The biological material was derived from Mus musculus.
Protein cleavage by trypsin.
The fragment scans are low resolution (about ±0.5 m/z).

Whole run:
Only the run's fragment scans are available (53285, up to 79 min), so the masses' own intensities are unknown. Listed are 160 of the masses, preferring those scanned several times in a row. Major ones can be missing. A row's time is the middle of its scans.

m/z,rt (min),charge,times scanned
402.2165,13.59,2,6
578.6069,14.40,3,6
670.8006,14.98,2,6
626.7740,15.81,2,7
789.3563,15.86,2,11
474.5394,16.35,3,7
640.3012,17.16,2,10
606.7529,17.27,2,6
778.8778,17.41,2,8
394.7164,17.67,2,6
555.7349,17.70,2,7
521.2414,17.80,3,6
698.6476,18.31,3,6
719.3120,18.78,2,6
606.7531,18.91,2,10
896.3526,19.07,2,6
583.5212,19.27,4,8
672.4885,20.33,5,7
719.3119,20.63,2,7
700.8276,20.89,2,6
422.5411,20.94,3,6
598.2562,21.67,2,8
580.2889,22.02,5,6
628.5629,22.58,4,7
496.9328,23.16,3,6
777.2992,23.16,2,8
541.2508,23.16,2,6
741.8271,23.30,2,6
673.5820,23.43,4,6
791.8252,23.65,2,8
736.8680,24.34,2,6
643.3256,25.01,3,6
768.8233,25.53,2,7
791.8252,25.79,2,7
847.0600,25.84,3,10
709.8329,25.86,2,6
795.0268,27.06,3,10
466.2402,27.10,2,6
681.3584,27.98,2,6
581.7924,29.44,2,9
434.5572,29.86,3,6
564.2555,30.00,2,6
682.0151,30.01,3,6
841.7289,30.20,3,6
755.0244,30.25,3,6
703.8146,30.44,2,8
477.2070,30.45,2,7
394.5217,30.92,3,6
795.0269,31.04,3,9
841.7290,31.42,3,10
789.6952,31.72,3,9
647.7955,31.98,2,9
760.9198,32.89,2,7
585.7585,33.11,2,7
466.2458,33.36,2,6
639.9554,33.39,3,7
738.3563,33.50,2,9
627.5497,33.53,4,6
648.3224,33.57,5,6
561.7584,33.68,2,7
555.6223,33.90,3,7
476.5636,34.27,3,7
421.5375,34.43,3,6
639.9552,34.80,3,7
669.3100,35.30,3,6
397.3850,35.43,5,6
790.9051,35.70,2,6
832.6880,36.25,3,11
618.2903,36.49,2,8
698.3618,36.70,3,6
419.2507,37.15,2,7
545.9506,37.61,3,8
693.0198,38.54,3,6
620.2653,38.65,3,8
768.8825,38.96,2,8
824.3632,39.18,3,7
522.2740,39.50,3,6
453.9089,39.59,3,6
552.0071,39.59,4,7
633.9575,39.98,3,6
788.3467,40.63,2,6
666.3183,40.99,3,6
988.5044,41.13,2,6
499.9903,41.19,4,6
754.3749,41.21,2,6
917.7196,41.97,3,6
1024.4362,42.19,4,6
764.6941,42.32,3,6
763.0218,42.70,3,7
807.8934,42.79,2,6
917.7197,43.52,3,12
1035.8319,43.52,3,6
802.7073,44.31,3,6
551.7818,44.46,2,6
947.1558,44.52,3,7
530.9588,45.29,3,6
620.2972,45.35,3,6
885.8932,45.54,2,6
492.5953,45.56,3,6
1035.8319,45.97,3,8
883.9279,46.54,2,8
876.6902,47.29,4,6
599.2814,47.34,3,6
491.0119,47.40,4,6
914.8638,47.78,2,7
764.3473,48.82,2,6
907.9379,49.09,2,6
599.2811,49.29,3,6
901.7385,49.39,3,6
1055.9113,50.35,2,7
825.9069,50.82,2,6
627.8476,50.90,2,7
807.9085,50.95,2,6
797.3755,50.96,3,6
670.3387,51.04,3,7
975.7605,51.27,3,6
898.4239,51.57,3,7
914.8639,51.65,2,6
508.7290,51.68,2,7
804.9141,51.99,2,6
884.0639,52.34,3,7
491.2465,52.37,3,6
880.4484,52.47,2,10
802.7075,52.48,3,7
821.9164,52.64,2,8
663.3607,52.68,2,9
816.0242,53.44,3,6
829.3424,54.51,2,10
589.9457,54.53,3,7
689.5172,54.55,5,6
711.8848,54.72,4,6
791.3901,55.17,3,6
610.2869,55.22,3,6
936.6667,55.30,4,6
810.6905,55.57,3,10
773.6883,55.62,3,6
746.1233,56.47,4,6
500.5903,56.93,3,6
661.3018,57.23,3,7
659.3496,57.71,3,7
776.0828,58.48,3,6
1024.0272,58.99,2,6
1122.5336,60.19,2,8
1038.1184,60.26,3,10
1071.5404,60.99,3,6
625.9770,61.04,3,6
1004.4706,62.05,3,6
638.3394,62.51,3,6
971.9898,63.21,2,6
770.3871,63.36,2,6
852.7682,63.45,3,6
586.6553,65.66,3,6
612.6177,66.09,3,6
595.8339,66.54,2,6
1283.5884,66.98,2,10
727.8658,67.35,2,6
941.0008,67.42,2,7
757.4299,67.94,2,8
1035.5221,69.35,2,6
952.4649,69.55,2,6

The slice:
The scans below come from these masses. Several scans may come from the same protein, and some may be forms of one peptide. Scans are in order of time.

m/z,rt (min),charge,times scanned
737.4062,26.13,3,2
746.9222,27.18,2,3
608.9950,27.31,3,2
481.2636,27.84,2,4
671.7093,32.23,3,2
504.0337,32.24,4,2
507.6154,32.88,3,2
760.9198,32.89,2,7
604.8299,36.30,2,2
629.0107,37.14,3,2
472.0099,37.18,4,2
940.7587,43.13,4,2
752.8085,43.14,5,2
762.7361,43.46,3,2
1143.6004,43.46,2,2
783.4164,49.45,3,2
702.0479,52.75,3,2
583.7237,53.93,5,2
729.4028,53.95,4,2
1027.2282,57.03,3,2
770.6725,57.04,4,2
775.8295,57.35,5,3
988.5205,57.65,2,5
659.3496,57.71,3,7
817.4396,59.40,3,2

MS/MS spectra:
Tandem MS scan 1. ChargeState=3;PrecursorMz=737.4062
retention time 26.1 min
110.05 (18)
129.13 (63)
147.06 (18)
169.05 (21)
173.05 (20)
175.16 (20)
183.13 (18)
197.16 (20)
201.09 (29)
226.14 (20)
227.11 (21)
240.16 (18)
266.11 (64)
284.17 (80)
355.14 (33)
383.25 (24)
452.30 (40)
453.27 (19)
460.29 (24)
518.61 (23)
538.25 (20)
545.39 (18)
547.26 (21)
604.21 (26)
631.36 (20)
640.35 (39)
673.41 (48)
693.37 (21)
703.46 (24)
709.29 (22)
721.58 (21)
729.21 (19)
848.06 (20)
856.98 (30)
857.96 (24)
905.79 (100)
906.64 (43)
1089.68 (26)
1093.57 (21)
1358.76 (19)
Candidate: VTTVPPEKPATPQKASATTASK, fairly confident
Protein: Nascent polypeptide-associated complex subunit alpha, muscle-specific form (Naca, P70670)
Peak assignments: y1 at 147.06, y11 at 1089.68, y11 2+ at 545.39, y13 2+ at 631.36, y14 at 1358.76, y17 2+ at 856.98, y18 2+ at 905.79, y18 3+ at 604.21, b2 at 201.09, y1-H2O at 129.13, y17-H2O 2+ at 848.06, b2-H2O at 183.13, b3-H2O at 284.17, b4-H2O at 383.25, b14-H2O 2+ at 729.21, a2 at 173.05

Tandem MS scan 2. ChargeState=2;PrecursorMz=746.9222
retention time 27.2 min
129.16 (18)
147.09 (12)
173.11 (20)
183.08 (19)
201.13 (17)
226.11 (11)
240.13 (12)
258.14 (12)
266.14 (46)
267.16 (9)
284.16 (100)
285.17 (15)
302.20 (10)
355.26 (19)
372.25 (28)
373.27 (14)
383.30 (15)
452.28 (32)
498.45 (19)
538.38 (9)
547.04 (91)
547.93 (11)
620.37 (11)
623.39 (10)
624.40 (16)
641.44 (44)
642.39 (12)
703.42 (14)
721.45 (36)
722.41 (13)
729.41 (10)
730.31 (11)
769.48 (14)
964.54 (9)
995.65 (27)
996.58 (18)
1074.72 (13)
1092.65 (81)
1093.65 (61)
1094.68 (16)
Against scan 1, the neutral mass is about 717.37 Da lighter. The peaks in common include scan 1's b2 and y1. Moved by the same mass, divided by the ion's charge: scan 1's y11 to 372.25 (y3 here), y14 to 641.44 (y6 here), y18 2+ to 547.04 (y10 2+ here).
Candidate: VTTVPPEKPATPQK, confident
Protein: Nascent polypeptide-associated complex subunit alpha, muscle-specific form (Naca, P70670)
Peak assignments: y1 at 147.09, y3 at 372.25, y6 at 641.44, y7 at 769.48, y9 at 995.65, y10 at 1092.65, y10 2+ at 547.04, b2 at 201.13, b3 at 302.20, y1-H2O at 129.16, y2-NH3 at 258.14, y3-NH3 at 355.26, y6-H2O at 623.39, y6-NH3 at 624.40, y10-H2O at 1074.72, b2-H2O at 183.08, b3-H2O at 284.16, b4-H2O at 383.30, a2 at 173.11, b5 or y9 2+ at 498.45, y6 13C at 642.39, y9 13C at 996.58, y10 13C at 1093.65

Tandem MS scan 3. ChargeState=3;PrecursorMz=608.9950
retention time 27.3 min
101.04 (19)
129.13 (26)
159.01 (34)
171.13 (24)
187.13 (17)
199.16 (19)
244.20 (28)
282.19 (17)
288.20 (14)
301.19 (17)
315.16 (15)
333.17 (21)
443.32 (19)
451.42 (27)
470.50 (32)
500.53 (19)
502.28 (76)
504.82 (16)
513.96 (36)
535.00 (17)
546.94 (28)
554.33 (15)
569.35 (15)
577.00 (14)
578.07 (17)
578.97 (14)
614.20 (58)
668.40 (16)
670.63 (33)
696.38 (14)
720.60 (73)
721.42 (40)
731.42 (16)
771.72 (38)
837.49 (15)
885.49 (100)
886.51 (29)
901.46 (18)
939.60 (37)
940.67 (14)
Candidate: DAPTTLAESPSSPKKAPK, confident
Protein: Nascent polypeptide-associated complex subunit alpha, muscle-specific form (Naca, P70670)
Peak assignments: y2 at 244.20, y3 at 315.16, y4 at 443.32, y6 at 668.40, y9 at 939.60, y9 2+ at 470.50, y10 2+ at 513.96, y12 2+ at 614.20, y13 2+ at 670.63, y15 2+ at 771.72, b2 at 187.13, y1-H2O at 129.13, y11-H2O 2+ at 569.35, a2 at 159.01, y9 13C at 940.67

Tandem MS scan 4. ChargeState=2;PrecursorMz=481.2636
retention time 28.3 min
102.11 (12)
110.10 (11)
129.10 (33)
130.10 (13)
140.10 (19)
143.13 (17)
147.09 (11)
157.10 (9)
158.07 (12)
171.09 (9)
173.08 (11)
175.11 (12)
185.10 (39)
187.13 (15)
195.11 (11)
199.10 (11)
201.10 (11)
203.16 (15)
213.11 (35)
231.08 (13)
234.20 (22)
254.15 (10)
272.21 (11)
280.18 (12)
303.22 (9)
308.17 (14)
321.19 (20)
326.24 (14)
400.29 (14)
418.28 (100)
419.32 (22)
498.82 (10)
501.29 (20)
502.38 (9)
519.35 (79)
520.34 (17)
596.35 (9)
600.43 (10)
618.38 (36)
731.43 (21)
Candidate: ETLVTPSSK, confident
Protein: Nascent polypeptide-associated complex subunit alpha, muscle-specific form (Naca, P70670)
Peak assignments: y1 at 147.09, y2 at 234.20, y3 at 321.19, y4 at 418.28, y5 at 519.35, y6 at 618.38, y7 at 731.43, b2 at 231.08, y1-H2O at 129.10, y3-H2O at 303.22, y4-H2O at 400.29, y5-H2O at 501.29, b2-H2O at 213.11, b3-H2O at 326.24, a1 at 102.11, a2 at 203.16, y4 13C at 419.32, y5 13C at 520.34

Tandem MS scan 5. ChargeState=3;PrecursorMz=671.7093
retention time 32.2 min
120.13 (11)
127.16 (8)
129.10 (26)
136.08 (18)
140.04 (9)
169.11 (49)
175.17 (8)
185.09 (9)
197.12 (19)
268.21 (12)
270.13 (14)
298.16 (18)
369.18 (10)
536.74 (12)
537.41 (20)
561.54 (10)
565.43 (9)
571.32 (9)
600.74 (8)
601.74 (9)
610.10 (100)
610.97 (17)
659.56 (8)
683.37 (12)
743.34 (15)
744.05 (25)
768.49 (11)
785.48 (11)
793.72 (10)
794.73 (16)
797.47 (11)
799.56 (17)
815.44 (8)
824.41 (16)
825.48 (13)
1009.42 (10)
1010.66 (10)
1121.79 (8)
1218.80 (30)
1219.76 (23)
Candidate: ETPVTPAVPPVKNPSSHKK, fairly confident
Protein: Nascent polypeptide-associated complex subunit alpha, muscle-specific form (Naca, P70670)
Peak assignments: y6 at 683.37, y7 at 797.47, y10 at 1121.79, y10 2+ at 561.54, y11 at 1218.80, y11 2+ at 610.10, y12 2+ at 659.56, y14 2+ at 743.34, y1-H2O at 129.10, y11 13C at 1219.76

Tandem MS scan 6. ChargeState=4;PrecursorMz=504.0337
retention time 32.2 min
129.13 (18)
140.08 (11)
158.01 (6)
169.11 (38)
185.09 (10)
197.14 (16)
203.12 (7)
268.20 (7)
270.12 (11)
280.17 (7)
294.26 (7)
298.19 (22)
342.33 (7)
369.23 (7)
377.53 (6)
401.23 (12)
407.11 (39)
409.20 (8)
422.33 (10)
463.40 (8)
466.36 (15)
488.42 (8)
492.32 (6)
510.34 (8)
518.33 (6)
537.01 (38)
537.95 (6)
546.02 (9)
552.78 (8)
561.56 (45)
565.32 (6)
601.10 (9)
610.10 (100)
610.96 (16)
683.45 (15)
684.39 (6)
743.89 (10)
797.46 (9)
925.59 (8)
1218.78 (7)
Same neutral mass as scan 5, in a different charge state and at about the same time. The peaks in common include scan 5's y6, y7, y10 2+, y11 and y11 2+.
Candidate: ETPVTPAVPPVKNPSSHKK, fairly confident
Protein: Nascent polypeptide-associated complex subunit alpha, muscle-specific form (Naca, P70670)
Peak assignments: y6 at 683.45, y7 at 797.46, y8 at 925.59, y8 2+ at 463.40, y10 2+ at 561.56, y11 at 1218.78, y11 2+ at 610.10, y11 3+ at 407.11, y14 2+ at 743.89, y1-H2O at 129.13, y11-H2O 2+ at 601.10, b4-H2O at 409.20, b5-H2O at 510.34, a2 at 203.12, y6 13C at 684.39

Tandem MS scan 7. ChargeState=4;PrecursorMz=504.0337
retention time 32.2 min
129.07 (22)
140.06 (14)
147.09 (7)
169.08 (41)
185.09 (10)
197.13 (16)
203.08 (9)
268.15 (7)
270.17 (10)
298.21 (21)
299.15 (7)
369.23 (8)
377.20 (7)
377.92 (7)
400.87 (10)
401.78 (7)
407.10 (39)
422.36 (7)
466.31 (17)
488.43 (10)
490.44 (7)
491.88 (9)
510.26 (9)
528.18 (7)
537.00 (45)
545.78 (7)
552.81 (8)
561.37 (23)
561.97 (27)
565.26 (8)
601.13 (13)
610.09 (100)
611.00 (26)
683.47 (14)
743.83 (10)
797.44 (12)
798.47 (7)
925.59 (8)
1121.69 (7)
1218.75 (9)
Same precursor as scan 6 and at about the same time. Shared peaks include scan 6's y6, y7, y8, y10 2+, y11, y11 2+, y11 3+ and y14 2+.
Candidate: ETPVTPAVPPVKNPSSHKK, fairly confident
Protein: Nascent polypeptide-associated complex subunit alpha, muscle-specific form (Naca, P70670)
Peak assignments: y1 at 147.09, y6 at 683.47, y7 at 797.44, y8 at 925.59, y10 at 1121.69, y10 2+ at 561.37, y11 at 1218.75, y11 2+ at 610.09, y11 3+ at 407.10, y14 2+ at 743.83, b5 at 528.18, y1-H2O at 129.07, y11-H2O 2+ at 601.13, b5-H2O at 510.26, a2 at 203.08, y10-NH3 2+ or y10-H2O 2+ at 552.81, y7 13C at 798.47

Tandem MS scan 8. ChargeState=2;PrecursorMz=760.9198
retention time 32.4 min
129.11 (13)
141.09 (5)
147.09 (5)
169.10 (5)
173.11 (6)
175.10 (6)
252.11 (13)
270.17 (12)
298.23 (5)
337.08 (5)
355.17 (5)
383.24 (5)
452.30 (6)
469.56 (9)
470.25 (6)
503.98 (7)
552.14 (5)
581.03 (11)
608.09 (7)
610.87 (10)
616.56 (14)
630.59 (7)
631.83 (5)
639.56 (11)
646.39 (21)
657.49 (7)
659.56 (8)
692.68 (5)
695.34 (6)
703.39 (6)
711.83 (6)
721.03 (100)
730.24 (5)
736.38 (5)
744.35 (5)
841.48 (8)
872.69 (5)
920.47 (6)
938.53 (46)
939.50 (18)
Candidate: EAPATLPPSPTKSPK, confident
Protein: Nascent polypeptide-associated complex subunit alpha, muscle-specific form (Naca, P70670)
Peak assignments: y1 at 147.09, y6 at 657.49, y7 at 744.35, y8 at 841.48, y9 at 938.53, b3 at 298.23, b5 at 470.25, y1-H2O at 129.11, y9-H2O at 920.47, b5-H2O at 452.30, a2 at 173.11, a3 at 270.17, b13 2+ or y6-H2O at 639.56, y9 13C at 939.50

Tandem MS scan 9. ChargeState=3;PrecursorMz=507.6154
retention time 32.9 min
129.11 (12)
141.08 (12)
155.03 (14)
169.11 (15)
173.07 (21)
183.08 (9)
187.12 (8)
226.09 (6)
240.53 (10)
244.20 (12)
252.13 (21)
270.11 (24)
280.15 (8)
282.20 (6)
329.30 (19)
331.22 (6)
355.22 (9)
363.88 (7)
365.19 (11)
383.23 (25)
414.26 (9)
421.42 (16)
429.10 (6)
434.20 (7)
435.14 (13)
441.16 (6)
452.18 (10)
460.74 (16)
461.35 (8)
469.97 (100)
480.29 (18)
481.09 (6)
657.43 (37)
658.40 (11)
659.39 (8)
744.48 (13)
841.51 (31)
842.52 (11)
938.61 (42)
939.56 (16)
Same neutral mass as scan 8, in a different charge state and at about the same time. The peaks in common include that scan's y6, y7, y8 and y9.
Candidate: EAPATLPPSPTKSPK, confident
Protein: Nascent polypeptide-associated complex subunit alpha, muscle-specific form (Naca, P70670)
Peak assignments: y2 at 244.20, y3 at 331.22, y6 at 657.43, y6 2+ at 329.30, y7 at 744.48, y8 at 841.51, y8 2+ at 421.42, y9 at 938.61, y9 2+ at 469.97, y1-H2O at 129.11, y2-H2O at 226.09, y7-H2O 2+ at 363.88, b2-H2O at 183.08, b3-H2O at 280.15, b5-H2O at 452.18, a2 at 173.07, a3 at 270.11, y6 13C at 658.40, y8 13C at 842.52, y9 13C at 939.56

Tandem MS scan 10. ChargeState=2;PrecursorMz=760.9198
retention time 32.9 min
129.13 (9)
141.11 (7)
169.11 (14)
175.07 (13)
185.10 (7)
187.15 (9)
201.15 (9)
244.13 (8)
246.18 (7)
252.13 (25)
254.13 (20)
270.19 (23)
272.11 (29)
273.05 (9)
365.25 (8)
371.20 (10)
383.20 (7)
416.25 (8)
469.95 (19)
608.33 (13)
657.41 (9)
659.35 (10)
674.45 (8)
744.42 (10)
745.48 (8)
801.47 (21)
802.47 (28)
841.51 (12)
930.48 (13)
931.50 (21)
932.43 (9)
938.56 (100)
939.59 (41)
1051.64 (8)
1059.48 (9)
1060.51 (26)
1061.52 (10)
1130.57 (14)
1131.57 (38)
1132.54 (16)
Same precursor as scan 8 and at about the same time. Shared peaks include scan 8's y6, y7, y8 and y9.
Candidate: EAPATLPPSPTKSPK, confident
Protein: Nascent polypeptide-associated complex subunit alpha, muscle-specific form (Naca, P70670)
Peak assignments: y2 at 244.13, y6 at 657.41, y7 at 744.42, y8 at 841.51, y9 at 938.56, y9 2+ at 469.95, y10 at 1051.64, b2 at 201.15, y1-H2O at 129.13, a3 at 270.19, y9 13C at 939.59

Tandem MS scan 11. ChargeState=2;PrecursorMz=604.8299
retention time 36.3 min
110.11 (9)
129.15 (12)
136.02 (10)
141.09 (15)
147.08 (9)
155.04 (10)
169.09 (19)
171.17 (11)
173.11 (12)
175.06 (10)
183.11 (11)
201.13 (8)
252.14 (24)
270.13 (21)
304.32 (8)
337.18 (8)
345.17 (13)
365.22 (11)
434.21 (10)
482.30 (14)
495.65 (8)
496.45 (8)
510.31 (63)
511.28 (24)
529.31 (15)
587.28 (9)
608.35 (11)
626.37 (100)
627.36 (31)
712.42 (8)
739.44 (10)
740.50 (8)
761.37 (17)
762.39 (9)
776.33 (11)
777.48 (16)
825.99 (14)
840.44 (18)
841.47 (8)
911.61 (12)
Compared with scan 9, this peptide measures about 312.18 Da lighter. Shifted by that mass: that scan's y6 to 345.17 (y3 here), y8 to 529.31 (y5 here), y9 to 626.37 (y6 here).
Candidate: EAPATLPPSPTK, confident
Protein: Nascent polypeptide-associated complex subunit alpha, muscle-specific form (Naca, P70670)
Peak assignments: y1 at 147.08, y3 at 345.17, y5 at 529.31, y6 at 626.37, y7 at 739.44, y8 at 840.44, y9 at 911.61, b2 at 201.13, b8 at 777.48, y1-H2O at 129.15, y6-H2O at 608.35, y10-H2O 2+ at 495.65, b2-H2O at 183.11, a2 at 173.11, a3 at 270.13, y6 13C at 627.36, y8 13C at 841.47

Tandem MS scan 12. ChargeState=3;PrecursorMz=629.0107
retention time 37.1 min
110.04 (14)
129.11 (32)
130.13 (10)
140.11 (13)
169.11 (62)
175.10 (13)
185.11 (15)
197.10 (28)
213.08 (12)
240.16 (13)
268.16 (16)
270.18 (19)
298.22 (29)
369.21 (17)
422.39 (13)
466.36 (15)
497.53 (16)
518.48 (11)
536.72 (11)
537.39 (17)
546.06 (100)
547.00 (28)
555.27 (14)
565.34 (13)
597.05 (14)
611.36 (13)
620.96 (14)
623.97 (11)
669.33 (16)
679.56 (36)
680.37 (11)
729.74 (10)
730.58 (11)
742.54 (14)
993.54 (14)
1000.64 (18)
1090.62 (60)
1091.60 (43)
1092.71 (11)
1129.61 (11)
Against scan 6, the neutral mass is about 128.10 Da lighter. Shifted by that mass, divided by the ion's charge: that scan's y6 to 555.27 (y5 here), y7 to 669.33 (y6 here), y10 2+ to 497.53 (y9 2+ here), y11 to 1090.62 (y10 here), y11 2+ to 546.06 (y10 2+ here).
Candidate: ETPVTPAVPPVKNPSSHK, fairly confident
Protein: Nascent polypeptide-associated complex subunit alpha, muscle-specific form (Naca, P70670)
Peak assignments: y5 at 555.27, y6 at 669.33, y9 at 993.54, y9 2+ at 497.53, y10 at 1090.62, y10 2+ at 546.06, y13 2+ at 679.56, y14 2+ at 729.74, y1-H2O at 129.11, b2-H2O at 213.08, immonium H at 110.04, y10 13C at 1091.60

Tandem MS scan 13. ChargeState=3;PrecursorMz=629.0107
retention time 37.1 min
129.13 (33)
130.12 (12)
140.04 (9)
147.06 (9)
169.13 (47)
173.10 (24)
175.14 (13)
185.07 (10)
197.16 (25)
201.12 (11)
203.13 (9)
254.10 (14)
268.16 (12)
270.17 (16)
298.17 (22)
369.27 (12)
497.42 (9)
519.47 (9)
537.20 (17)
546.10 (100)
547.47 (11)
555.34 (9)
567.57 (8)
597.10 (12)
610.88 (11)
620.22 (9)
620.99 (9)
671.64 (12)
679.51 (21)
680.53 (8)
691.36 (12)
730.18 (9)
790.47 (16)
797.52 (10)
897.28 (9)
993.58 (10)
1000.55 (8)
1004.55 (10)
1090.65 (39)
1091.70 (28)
The same precursor as scan 12 and at about the same time. Shared peaks include scan 12's y5, y9, y9 2+, y10, y10 2+, y13 2+ and y14 2+.
Candidate: ETPVTPAVPPVKNPSSHK, fairly confident
Protein: Nascent polypeptide-associated complex subunit alpha, muscle-specific form (Naca, P70670)
Peak assignments: y1 at 147.06, y5 at 555.34, y7 at 797.52, y9 at 993.58, y9 2+ at 497.42, y10 at 1090.65, y10 2+ at 546.10, y13 2+ at 679.51, y14 2+ at 730.18, y1-H2O at 129.13, a2 at 203.13, y10 13C at 1091.70

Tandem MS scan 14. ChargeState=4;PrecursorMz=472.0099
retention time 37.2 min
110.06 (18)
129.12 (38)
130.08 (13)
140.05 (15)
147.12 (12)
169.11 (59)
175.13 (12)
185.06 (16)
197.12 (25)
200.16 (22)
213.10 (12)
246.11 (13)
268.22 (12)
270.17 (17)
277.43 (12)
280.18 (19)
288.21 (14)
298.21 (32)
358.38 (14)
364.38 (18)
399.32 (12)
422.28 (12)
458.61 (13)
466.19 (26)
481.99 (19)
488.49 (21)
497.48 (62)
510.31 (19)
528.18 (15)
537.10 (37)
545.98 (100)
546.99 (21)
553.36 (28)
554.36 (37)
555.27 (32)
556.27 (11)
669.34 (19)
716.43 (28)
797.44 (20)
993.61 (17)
The same neutral mass as scan 12, in a different charge state and at about the same time. Shared peaks include scan 12's y6, y9, y9 2+ and y10 2+.
Candidate: ETPVTPAVPPVKNPSSHK, fairly confident
Protein: Nascent polypeptide-associated complex subunit alpha, muscle-specific form (Naca, P70670)
Peak assignments: y1 at 147.12, y6 at 669.34, y7 at 797.44, y9 at 993.61, y9 2+ at 497.48, y10 2+ at 545.98, y10 3+ at 364.38, b5 at 528.18, y1-H2O at 129.12, y9-H2O 2+ at 488.49, b2-H2O at 213.10, b5-H2O at 510.31, y7 2+ or a4 at 399.32, immonium H at 110.06

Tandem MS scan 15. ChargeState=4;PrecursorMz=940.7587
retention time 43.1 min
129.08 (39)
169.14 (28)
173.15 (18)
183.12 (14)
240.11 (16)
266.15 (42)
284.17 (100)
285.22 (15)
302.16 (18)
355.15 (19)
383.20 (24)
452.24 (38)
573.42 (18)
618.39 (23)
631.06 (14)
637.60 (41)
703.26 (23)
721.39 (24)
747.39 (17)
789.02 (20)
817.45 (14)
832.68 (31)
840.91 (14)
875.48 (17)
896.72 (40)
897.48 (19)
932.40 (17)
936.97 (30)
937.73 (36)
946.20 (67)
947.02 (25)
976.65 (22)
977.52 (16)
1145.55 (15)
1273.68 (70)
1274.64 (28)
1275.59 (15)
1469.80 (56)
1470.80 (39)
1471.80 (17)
Candidate: VTTVPPEKPATPQKASATTASKVPVPAETQEVAVSSR, fairly confident
Protein: Nascent polypeptide-associated complex subunit alpha, muscle-specific form (Naca, P70670)
Peak assignments: y6 at 618.39, y7 at 747.39, y8 at 875.48, y9 at 976.65, y12 at 1273.68, y12 2+ at 637.60, y14 at 1469.80, b3 at 302.16, b16 2+ at 817.45, b2-H2O at 183.12, b3-H2O at 284.17, b4-H2O at 383.20, a2 at 173.15, y9 13C at 977.52, y12 13C at 1274.64, y14 13C at 1470.80

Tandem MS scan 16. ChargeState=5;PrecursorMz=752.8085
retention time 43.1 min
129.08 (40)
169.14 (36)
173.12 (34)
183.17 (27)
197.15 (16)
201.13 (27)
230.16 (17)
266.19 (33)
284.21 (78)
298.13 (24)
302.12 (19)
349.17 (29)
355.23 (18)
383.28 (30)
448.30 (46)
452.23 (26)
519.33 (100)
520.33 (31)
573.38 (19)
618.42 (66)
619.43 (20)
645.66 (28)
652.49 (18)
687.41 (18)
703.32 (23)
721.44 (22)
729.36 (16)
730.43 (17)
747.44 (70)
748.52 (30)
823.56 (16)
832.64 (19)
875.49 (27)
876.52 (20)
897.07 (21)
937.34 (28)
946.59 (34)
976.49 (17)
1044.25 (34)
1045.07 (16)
Same neutral mass as scan 15, at another charge and at about the same time. Shared peaks include scan 15's b3, y6, y7, y8 and y9.
Candidate: VTTVPPEKPATPQKASATTASKVPVPAETQEVAVSSR, fairly confident
Protein: Nascent polypeptide-associated complex subunit alpha, muscle-specific form (Naca, P70670)
Peak assignments: y3 at 349.17, y4 at 448.30, y5 at 519.33, y6 at 618.42, y7 at 747.44, y8 at 875.49, y9 at 976.49, b2 at 201.13, b3 at 302.12, y7-NH3 at 730.43, b2-H2O at 183.17, b3-H2O at 284.21, b4-H2O at 383.28, a2 at 173.12, y5 13C at 520.33, y6 13C at 619.43, y7 13C at 748.52

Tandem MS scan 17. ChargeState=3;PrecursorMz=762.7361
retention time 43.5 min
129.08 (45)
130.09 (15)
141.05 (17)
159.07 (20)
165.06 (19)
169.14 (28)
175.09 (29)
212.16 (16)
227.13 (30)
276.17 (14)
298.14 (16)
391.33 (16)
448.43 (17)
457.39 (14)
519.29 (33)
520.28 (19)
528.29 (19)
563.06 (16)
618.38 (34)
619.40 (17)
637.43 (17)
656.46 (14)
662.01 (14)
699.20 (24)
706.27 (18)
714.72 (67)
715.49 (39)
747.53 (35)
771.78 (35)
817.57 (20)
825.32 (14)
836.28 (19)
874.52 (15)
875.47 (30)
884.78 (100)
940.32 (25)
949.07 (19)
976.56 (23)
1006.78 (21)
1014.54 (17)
Against scan 15, this peptide measures about 1473.82 Da lighter. Shared peaks include scan 15's y6, y7, y8, y9 and y12 2+.
Candidate: ASATTASKVPVPAETQEVAVSSR, confident
Protein: Nascent polypeptide-associated complex subunit alpha, muscle-specific form (Naca, P70670)
Peak assignments: y1 at 175.09, y5 at 519.29, y6 at 618.38, y7 at 747.53, y8 at 875.47, y9 at 976.56, y12 2+ at 637.43, b2 at 159.07, b9 at 817.57, b15 2+ at 706.27, b18 2+ at 884.78, b2-H2O at 141.05, b3-H2O at 212.16, y6 13C at 619.40

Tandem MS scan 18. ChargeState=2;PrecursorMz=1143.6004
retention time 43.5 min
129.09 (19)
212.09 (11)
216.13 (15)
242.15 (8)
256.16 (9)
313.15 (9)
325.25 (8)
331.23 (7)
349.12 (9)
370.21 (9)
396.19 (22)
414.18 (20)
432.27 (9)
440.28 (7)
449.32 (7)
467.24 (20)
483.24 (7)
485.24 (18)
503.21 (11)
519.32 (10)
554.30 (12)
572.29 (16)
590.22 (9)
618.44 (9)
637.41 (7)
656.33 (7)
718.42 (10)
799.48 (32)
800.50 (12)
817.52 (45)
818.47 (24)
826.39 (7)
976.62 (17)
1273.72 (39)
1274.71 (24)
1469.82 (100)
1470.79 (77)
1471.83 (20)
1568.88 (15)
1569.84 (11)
The same neutral mass as scan 17, in a different charge state and at about the same time. The peaks in common include that scan's b9, y5, y6, y9 and y12 2+.
Candidate: ASATTASKVPVPAETQEVAVSSR, confident
Protein: Nascent polypeptide-associated complex subunit alpha, muscle-specific form (Naca, P70670)
Peak assignments: y3 at 349.12, y5 at 519.32, y6 at 618.44, y9 at 976.62, y12 at 1273.72, y12 2+ at 637.41, y14 at 1469.82, y15 at 1568.88, b5 at 432.27, b6 at 503.21, b7 at 590.22, b8 at 718.42, b9 at 817.52, b3-H2O at 212.09, b4-H2O at 313.15, b5-H2O at 414.18, b6-H2O at 485.24, b7-H2O at 572.29, b9-H2O at 799.48, b9 13C at 818.47, y12 13C at 1274.71, y14 13C at 1470.79, y15 13C at 1569.84

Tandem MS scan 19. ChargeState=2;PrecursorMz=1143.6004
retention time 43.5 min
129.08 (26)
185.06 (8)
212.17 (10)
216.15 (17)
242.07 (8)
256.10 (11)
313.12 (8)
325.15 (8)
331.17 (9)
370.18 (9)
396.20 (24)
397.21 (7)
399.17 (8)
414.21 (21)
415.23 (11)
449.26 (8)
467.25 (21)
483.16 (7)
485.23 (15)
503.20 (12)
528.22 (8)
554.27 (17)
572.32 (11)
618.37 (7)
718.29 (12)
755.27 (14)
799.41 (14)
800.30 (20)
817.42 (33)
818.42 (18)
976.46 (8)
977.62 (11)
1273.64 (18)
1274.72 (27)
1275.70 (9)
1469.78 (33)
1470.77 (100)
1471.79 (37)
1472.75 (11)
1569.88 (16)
Same precursor as scan 18 and at about the same time. Shared peaks include that scan's b6, b8, b9, y6, y9, y12 and y14.
Candidate: ASATTASKVPVPAETQEVAVSSR, fairly confident
Protein: Nascent polypeptide-associated complex subunit alpha, muscle-specific form (Naca, P70670)
Peak assignments: y6 at 618.37, y9 at 976.46, y12 at 1273.64, y14 at 1469.78, b4 at 331.17, b6 at 503.20, b8 at 718.29, b9 at 817.42, b3-H2O at 212.17, b4-H2O at 313.12, b5-H2O at 414.21, b6-H2O at 485.23, b7-H2O at 572.32, b9-H2O at 799.41, b9-NH3 at 800.30, b9 13C at 818.42

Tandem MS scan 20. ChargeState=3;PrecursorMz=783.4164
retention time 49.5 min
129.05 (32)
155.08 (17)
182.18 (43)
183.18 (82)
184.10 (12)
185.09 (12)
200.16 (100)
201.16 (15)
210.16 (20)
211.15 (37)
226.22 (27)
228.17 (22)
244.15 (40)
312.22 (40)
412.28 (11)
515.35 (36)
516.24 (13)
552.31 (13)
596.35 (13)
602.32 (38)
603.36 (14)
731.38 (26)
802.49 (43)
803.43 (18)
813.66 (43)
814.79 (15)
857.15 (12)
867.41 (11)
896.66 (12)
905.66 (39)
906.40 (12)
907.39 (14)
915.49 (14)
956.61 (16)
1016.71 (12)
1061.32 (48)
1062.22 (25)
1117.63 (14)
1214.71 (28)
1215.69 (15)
Candidate: QVPLTPSPKDAPTTLAESPSSPK, confident
Protein: Nascent polypeptide-associated complex subunit alpha, muscle-specific form (Naca, P70670)
Peak assignments: y2 at 244.15, y5 at 515.35, y6 at 602.32, y7 at 731.38, y8 at 802.49, y9 at 915.49, y10 at 1016.71, y11 at 1117.63, y12 at 1214.71, y16 2+ at 813.66, y17 2+ at 857.15, y18 2+ at 905.66, y21 2+ at 1061.32, b2 at 228.17, y1-H2O at 129.05, y2-H2O at 226.22, y18-H2O 2+ at 896.66, b2-H2O at 210.16, b2-NH3 at 211.15, a2 at 200.16, y5 13C at 516.24, y6 13C at 603.36, y12 13C at 1215.69

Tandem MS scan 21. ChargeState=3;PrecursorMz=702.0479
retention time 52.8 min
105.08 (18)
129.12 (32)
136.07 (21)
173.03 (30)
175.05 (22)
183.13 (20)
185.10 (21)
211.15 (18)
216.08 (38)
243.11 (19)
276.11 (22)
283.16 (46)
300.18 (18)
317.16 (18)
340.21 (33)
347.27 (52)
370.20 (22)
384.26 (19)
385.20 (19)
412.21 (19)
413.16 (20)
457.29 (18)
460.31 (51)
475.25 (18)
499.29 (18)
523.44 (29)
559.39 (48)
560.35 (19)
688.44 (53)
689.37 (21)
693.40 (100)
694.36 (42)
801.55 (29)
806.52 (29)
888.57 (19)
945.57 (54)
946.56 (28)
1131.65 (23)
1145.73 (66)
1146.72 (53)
Candidate: ETSLEGATAVPLEIPPSHKK, fairly confident
Protein: Nascent polypeptide-associated complex subunit alpha, muscle-specific form (Naca, P70670)
Peak assignments: y3 at 412.21, y4 at 499.29, y6 at 693.40, y6 2+ at 347.27, y7 at 806.52, y10 at 1145.73, b7 at 688.44, y1-H2O at 129.12, b3-H2O at 300.18, b4-H2O at 413.16, b7 13C at 689.37, y6 13C at 694.36, y10 13C at 1146.72

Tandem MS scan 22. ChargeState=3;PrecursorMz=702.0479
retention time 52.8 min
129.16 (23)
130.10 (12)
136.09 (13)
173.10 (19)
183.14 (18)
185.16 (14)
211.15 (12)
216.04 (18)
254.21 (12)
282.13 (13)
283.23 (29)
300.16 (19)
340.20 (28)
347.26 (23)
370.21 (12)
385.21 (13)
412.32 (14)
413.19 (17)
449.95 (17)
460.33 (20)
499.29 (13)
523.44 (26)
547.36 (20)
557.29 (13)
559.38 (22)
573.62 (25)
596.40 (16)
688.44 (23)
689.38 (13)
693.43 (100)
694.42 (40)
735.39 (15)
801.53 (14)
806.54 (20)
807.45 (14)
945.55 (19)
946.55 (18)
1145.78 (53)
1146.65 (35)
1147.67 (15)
The same precursor as scan 21 and at about the same time. Shared peaks include that scan's b7, y3, y4, y6, y6 2+, y7 and y10.
Candidate: ETSLEGATAVPLEIPPSHKK, fairly confident
Protein: Nascent polypeptide-associated complex subunit alpha, muscle-specific form (Naca, P70670)
Peak assignments: y3 at 412.32, y4 at 499.29, y5 at 596.40, y6 at 693.43, y6 2+ at 347.26, y7 at 806.54, y10 at 1145.78, y10 2+ at 573.62, b7 at 688.44, y1-H2O at 129.16, b3-H2O at 300.16, b4-H2O at 413.19, b7 13C at 689.38, y6 13C at 694.42, y10 13C at 1146.65

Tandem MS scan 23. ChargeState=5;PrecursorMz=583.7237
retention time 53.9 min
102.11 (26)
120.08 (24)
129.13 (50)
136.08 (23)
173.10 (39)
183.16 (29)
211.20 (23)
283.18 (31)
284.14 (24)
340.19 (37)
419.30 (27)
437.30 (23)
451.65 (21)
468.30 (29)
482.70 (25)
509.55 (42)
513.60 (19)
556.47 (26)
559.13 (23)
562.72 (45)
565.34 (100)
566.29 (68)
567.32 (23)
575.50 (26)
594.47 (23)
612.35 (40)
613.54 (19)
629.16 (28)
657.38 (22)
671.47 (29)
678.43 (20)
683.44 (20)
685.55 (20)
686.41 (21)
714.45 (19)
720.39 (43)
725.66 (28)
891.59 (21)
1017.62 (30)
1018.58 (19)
Candidate: KLSQTVGPKETSLEGATAVPLEIPPSHK, fairly confident
Protein: Nascent polypeptide-associated complex subunit alpha, muscle-specific form (Naca, P70670)
Peak assignments: y4 at 468.30, y5 at 565.34, y5 2+ at 283.18, y6 at 678.43, y9 at 1017.62, y9 2+ at 509.55, y10 2+ at 559.13, b6 at 657.38, b7 at 714.45, b12 2+ at 629.16, b13 2+ at 685.55, y1-H2O at 129.13, a7 at 686.41, y11 2+ or b18-H2O 3+ at 594.47, y9 13C at 1018.58

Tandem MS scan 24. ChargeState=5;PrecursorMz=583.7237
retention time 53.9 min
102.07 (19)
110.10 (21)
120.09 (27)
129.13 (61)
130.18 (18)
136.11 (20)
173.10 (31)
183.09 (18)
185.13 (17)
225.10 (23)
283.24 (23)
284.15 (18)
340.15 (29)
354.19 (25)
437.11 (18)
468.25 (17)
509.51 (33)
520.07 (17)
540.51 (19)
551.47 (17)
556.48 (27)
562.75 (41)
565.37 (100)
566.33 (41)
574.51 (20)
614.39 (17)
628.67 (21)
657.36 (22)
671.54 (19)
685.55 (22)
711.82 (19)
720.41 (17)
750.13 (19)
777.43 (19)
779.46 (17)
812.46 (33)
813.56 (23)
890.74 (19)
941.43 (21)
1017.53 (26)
Same precursor as scan 23 and at about the same time. Recurring here: scan 23's b6, b13 2+, y4, y5, y5 2+, y9 and y9 2+.
Candidate: KLSQTVGPKETSLEGATAVPLEIPPSHK, fairly confident
Protein: Nascent polypeptide-associated complex subunit alpha, muscle-specific form (Naca, P70670)
Peak assignments: y4 at 468.25, y5 at 565.37, y5 2+ at 283.24, y9 at 1017.53, y9 2+ at 509.51, b6 at 657.36, b13 2+ at 685.55, b14 2+ at 750.13, y1-H2O at 129.13, y3-NH3 at 354.19, b2-NH3 at 225.10, immonium H at 110.10, y5 13C at 566.33

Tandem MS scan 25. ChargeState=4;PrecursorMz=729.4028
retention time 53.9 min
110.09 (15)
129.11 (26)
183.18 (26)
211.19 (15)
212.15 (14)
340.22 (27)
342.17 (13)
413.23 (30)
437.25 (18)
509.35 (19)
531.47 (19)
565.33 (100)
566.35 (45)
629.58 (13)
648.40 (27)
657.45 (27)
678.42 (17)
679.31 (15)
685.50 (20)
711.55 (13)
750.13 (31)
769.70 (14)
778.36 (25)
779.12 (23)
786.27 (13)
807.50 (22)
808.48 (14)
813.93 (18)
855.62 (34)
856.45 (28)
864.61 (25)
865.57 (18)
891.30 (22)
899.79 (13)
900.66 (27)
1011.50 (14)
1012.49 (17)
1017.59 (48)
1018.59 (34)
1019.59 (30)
The same neutral mass as scan 23, at another charge and at about the same time. The peaks in common include scan 23's b6, b13 2+, y5, y6, y9 and y9 2+.
Candidate: KLSQTVGPKETSLEGATAVPLEIPPSHK, fairly confident
Protein: Nascent polypeptide-associated complex subunit alpha, muscle-specific form (Naca, P70670)
Peak assignments: y5 at 565.33, y6 at 678.42, y7 at 807.50, y9 at 1017.59, y9 2+ at 509.35, b6 at 657.45, b13 2+ at 685.50, b14 2+ at 750.13, b16 2+ at 813.93, y1-H2O at 129.11, b15-H2O 2+ at 769.70, b17-H2O 2+ at 855.62, b15 2+ or b23-H2O 3+ at 778.36, b17 2+ or y17-H2O 2+ at 864.61, immonium H at 110.09, y5 13C at 566.35, y7 13C at 808.48, y9 13C at 1018.59

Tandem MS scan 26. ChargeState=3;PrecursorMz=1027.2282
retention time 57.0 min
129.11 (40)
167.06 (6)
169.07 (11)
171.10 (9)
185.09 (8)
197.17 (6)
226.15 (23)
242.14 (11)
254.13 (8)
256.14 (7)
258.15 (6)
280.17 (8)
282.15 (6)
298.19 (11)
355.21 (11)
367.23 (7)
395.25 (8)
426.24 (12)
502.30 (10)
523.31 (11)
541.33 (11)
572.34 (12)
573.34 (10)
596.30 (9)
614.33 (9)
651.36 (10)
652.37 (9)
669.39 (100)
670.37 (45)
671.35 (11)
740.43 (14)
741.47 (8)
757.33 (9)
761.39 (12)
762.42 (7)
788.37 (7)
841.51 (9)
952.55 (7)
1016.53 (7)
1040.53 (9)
Candidate: TSAPKEFPASPSIKPVTTSLAQTAPPSLQK, fairly confident
Protein: Nascent polypeptide-associated complex subunit alpha, muscle-specific form (Naca, P70670)
Peak assignments: y5 at 572.34, y6 at 669.39, y7 at 740.43, y8 at 841.51, y10 at 1040.53, b6 at 614.33, b7 at 761.39, b10 at 1016.53, y1-H2O at 129.11, y2-NH3 at 258.15, y6-H2O at 651.36, y9-NH3 at 952.55, b2-H2O at 171.10, b3-H2O at 242.14, b6-H2O at 596.30, y6 13C at 670.37, y7 13C at 741.47

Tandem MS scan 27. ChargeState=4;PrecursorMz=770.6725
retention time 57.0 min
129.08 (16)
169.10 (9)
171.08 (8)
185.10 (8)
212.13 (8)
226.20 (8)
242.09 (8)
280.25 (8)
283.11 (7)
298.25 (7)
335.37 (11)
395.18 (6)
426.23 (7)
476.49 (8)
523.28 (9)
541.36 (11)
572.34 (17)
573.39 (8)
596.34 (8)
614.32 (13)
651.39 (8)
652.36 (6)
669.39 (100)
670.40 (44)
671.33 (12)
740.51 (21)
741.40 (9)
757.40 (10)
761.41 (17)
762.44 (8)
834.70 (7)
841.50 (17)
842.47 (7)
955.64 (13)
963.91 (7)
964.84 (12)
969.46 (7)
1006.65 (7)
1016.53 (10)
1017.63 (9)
The same neutral mass as scan 26, at another charge and at about the same time. The peaks in common include that scan's b6, b7, b10, y5, y6, y7 and y8.
Candidate: TSAPKEFPASPSIKPVTTSLAQTAPPSLQK, fairly confident
Protein: Nascent polypeptide-associated complex subunit alpha, muscle-specific form (Naca, P70670)
Peak assignments: y5 at 572.34, y6 at 669.39, y6 2+ at 335.37, y7 at 740.51, y8 at 841.50, y9 at 969.46, y28 3+ at 964.84, b6 at 614.32, b7 at 761.41, b10 at 1016.53, y1-H2O at 129.08, y6-H2O at 651.39, b2-H2O at 171.08, b3-H2O at 242.09, b6-H2O at 596.34, y5 13C at 573.39, y6 13C at 670.40, y7 13C at 741.40, y8 13C at 842.47

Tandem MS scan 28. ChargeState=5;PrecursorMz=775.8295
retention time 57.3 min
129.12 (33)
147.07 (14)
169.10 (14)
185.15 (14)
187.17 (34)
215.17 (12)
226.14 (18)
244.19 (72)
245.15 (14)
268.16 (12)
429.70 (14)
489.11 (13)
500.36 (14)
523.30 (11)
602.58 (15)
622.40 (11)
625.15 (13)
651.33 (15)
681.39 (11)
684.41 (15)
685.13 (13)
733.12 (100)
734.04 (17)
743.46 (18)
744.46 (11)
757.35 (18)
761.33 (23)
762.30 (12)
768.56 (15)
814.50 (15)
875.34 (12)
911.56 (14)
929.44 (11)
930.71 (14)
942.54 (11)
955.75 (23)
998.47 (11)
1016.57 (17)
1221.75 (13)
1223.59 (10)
Relative to scan 27, the neutral mass is about 795.45 Da heavier. Recurring here: that scan's b7 and b10. Moved by the same mass, divided by the ion's charge: scan 27's y6 2+ to 733.12 (y14 2+ here).
Candidate: TSAPKEFPASPSIKPVTTSLAQTAPPSLQKAPSTTIPK, fairly confident
Protein: Nascent polypeptide-associated complex subunit alpha, muscle-specific form (Naca, P70670)
Peak assignments: y1 at 147.07, y2 at 244.19, y7 at 743.46, y8 at 814.50, y9 at 942.54, y13 2+ at 684.41, y14 2+ at 733.12, y15 2+ at 768.56, b7 at 761.33, b8 2+ at 429.70, b9 at 929.44, b10 at 1016.57, y1-H2O at 129.12, y2-H2O at 226.14, b10-H2O at 998.47, b9-H2O or b18-H2O 2+ at 911.56, b7 13C at 762.30

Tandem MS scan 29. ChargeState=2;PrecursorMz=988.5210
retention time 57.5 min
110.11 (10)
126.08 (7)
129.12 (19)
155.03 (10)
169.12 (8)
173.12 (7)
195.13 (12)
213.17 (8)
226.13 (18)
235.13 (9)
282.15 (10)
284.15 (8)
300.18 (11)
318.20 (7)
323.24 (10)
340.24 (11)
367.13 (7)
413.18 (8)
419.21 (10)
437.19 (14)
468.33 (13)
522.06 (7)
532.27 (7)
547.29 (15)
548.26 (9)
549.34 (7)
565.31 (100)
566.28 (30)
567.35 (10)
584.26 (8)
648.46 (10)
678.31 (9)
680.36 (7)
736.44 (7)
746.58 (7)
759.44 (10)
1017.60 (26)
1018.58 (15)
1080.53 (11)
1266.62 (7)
Relative to scan 21, this peptide measures about 128.09 Da lighter. Moved by the same mass: scan 21's y3 to 284.15 (y2 here), y6 to 565.31 (y5 here), y7 to 678.31 (y6 here), y10 to 1017.60 (y9 here).
Candidate: ETSLEGATAVPLEIPPSHK, fairly confident
Protein: Nascent polypeptide-associated complex subunit alpha, muscle-specific form (Naca, P70670)
Peak assignments: y2 at 284.15, y4 at 468.33, y5 at 565.31, y6 at 678.31, y9 at 1017.60, y13 2+ at 680.36, b3 at 318.20, y1-H2O at 129.12, y5-H2O at 547.29, b2-H2O at 213.17, b3-H2O at 300.18, b4-H2O at 413.18, a5 at 532.27, immonium H at 110.11, y5 13C at 566.28, y9 13C at 1018.58

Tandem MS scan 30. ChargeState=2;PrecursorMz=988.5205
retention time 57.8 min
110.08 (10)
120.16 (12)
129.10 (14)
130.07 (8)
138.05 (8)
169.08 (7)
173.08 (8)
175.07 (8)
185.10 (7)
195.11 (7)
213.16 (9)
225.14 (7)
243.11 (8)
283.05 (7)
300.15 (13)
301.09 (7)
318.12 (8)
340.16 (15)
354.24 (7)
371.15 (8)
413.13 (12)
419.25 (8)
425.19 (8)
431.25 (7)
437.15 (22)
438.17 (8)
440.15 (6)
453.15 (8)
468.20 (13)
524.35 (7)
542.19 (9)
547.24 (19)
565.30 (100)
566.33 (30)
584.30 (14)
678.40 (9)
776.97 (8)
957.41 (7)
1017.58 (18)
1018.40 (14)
The same precursor as scan 29 and at about the same time. Recurring here: that scan's b3, y4, y5, y6 and y9.
Candidate: ETSLEGATAVPLEIPPSHK, fairly confident
Protein: Nascent polypeptide-associated complex subunit alpha, muscle-specific form (Naca, P70670)
Peak assignments: y3 at 371.15, y4 at 468.20, y5 at 565.30, y6 at 678.40, y9 at 1017.58, b3 at 318.12, b4 at 431.25, y1-H2O at 129.10, y3-NH3 at 354.24, y5-H2O at 547.24, b2-H2O at 213.16, b3-H2O at 300.15, b4-H2O at 413.13, b5-H2O at 542.19, immonium H at 110.08, y5 13C at 566.33, y9 13C at 1018.40

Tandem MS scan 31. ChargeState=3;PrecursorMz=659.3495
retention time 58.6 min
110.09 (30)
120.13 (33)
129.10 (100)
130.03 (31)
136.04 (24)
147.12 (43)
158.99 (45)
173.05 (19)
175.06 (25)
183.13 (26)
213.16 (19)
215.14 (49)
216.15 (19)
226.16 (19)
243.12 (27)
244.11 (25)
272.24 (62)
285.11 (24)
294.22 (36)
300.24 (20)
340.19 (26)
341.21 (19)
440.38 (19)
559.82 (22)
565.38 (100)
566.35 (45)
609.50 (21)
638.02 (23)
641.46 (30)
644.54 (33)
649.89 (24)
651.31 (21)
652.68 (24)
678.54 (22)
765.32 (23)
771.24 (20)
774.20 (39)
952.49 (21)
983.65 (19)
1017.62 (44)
Same neutral mass as scan 30, in a different charge state. Recurring here: that scan's y5, y6 and y9.
Candidate: ETSLEGATAVPLEIPPSHK, fairly confident
Protein: Nascent polypeptide-associated complex subunit alpha, muscle-specific form (Naca, P70670)
Peak assignments: y1 at 147.12, y5 at 565.38, y6 at 678.54, y9 at 1017.62, b13 2+ at 649.89, y1-H2O at 129.10, b2-H2O at 213.16, b3-H2O at 300.24, b8-H2O at 771.24, y9 3+ or y6 2+ at 340.19, immonium H at 110.09, y5 13C at 566.35

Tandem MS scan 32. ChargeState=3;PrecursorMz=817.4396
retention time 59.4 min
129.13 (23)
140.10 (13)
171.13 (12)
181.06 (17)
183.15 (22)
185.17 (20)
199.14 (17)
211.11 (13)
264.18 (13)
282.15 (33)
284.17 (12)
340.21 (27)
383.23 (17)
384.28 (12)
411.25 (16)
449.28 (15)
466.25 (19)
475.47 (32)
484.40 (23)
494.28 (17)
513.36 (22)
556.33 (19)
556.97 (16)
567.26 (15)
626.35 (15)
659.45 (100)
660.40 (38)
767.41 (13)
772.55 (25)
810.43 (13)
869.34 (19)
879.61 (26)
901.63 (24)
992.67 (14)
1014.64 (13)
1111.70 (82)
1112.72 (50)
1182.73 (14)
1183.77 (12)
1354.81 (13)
Candidate: ETPTTPSPEGVTAAPLEIPISSKK, fairly confident
Protein: Nascent polypeptide-associated complex subunit alpha, muscle-specific form (Naca, P70670)
Peak assignments: y4 at 449.28, y5 2+ at 282.15, y6 at 659.45, y7 at 772.55, y8 at 901.63, y9 at 1014.64, y10 at 1111.70, y10 2+ at 556.33, y11 at 1182.73, y13 at 1354.81, y17 2+ at 869.34, y1-H2O at 129.13, b4-H2O at 411.25, b20-H2O 2+ at 992.67, y6 13C at 660.40, y10 13C at 1112.72, y11 13C at 1183.77

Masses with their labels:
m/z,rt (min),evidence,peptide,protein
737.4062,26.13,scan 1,VTTVPPEKPATPQKASATTASK,Naca
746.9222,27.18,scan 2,VTTVPPEKPATPQK,Naca
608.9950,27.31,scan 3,DAPTTLAESPSSPKKAPK,Naca
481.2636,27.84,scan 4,ETLVTPSSK,Naca
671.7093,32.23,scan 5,ETPVTPAVPPVKNPSSHKK,Naca
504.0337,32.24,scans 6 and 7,ETPVTPAVPPVKNPSSHKK,Naca
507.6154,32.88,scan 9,EAPATLPPSPTKSPK,Naca
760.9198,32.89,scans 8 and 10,EAPATLPPSPTKSPK,Naca
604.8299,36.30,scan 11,EAPATLPPSPTK,Naca
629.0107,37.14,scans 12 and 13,ETPVTPAVPPVKNPSSHK,Naca
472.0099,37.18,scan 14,ETPVTPAVPPVKNPSSHK,Naca
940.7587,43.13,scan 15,VTTVPPEKPATPQKASATTASKVPVPAETQEVAVSSR,Naca
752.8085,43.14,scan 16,VTTVPPEKPATPQKASATTASKVPVPAETQEVAVSSR,Naca
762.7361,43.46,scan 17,ASATTASKVPVPAETQEVAVSSR,Naca
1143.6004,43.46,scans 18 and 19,ASATTASKVPVPAETQEVAVSSR,Naca
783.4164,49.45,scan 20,QVPLTPSPKDAPTTLAESPSSPK,Naca
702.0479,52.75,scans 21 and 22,ETSLEGATAVPLEIPPSHKK,Naca
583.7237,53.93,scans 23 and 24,KLSQTVGPKETSLEGATAVPLEIPPSHK,Naca
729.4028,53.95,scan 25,KLSQTVGPKETSLEGATAVPLEIPPSHK,Naca
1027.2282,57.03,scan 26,TSAPKEFPASPSIKPVTTSLAQTAPPSLQK,Naca
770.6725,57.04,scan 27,TSAPKEFPASPSIKPVTTSLAQTAPPSLQK,Naca
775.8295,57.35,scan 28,TSAPKEFPASPSIKPVTTSLAQTAPPSLQKAPSTTIPK,Naca
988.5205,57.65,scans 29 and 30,ETSLEGATAVPLEIPPSHK,Naca
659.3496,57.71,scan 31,ETSLEGATAVPLEIPPSHK,Naca
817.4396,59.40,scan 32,ETPTTPSPEGVTAAPLEIPISSKK,Naca

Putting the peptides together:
- Scans 1, 2, 3, 4, 5, 6, 7, 8, 9, 10, 11, 12, 13, 14, 15, 16, 17, 18, 19, 20, 21, 22, 23, 24, 25, 26, 27, 28, 29, 30, 31 and 32: 17 peptides of Nascent polypeptide-associated complex subunit alpha, muscle-specific form (Naca, P70670). These scans cover residues 1394-1417, 1426-1463, 1472-1498, 1507-1562, 1571-1585 and 1595-1632 of its 2187 residues.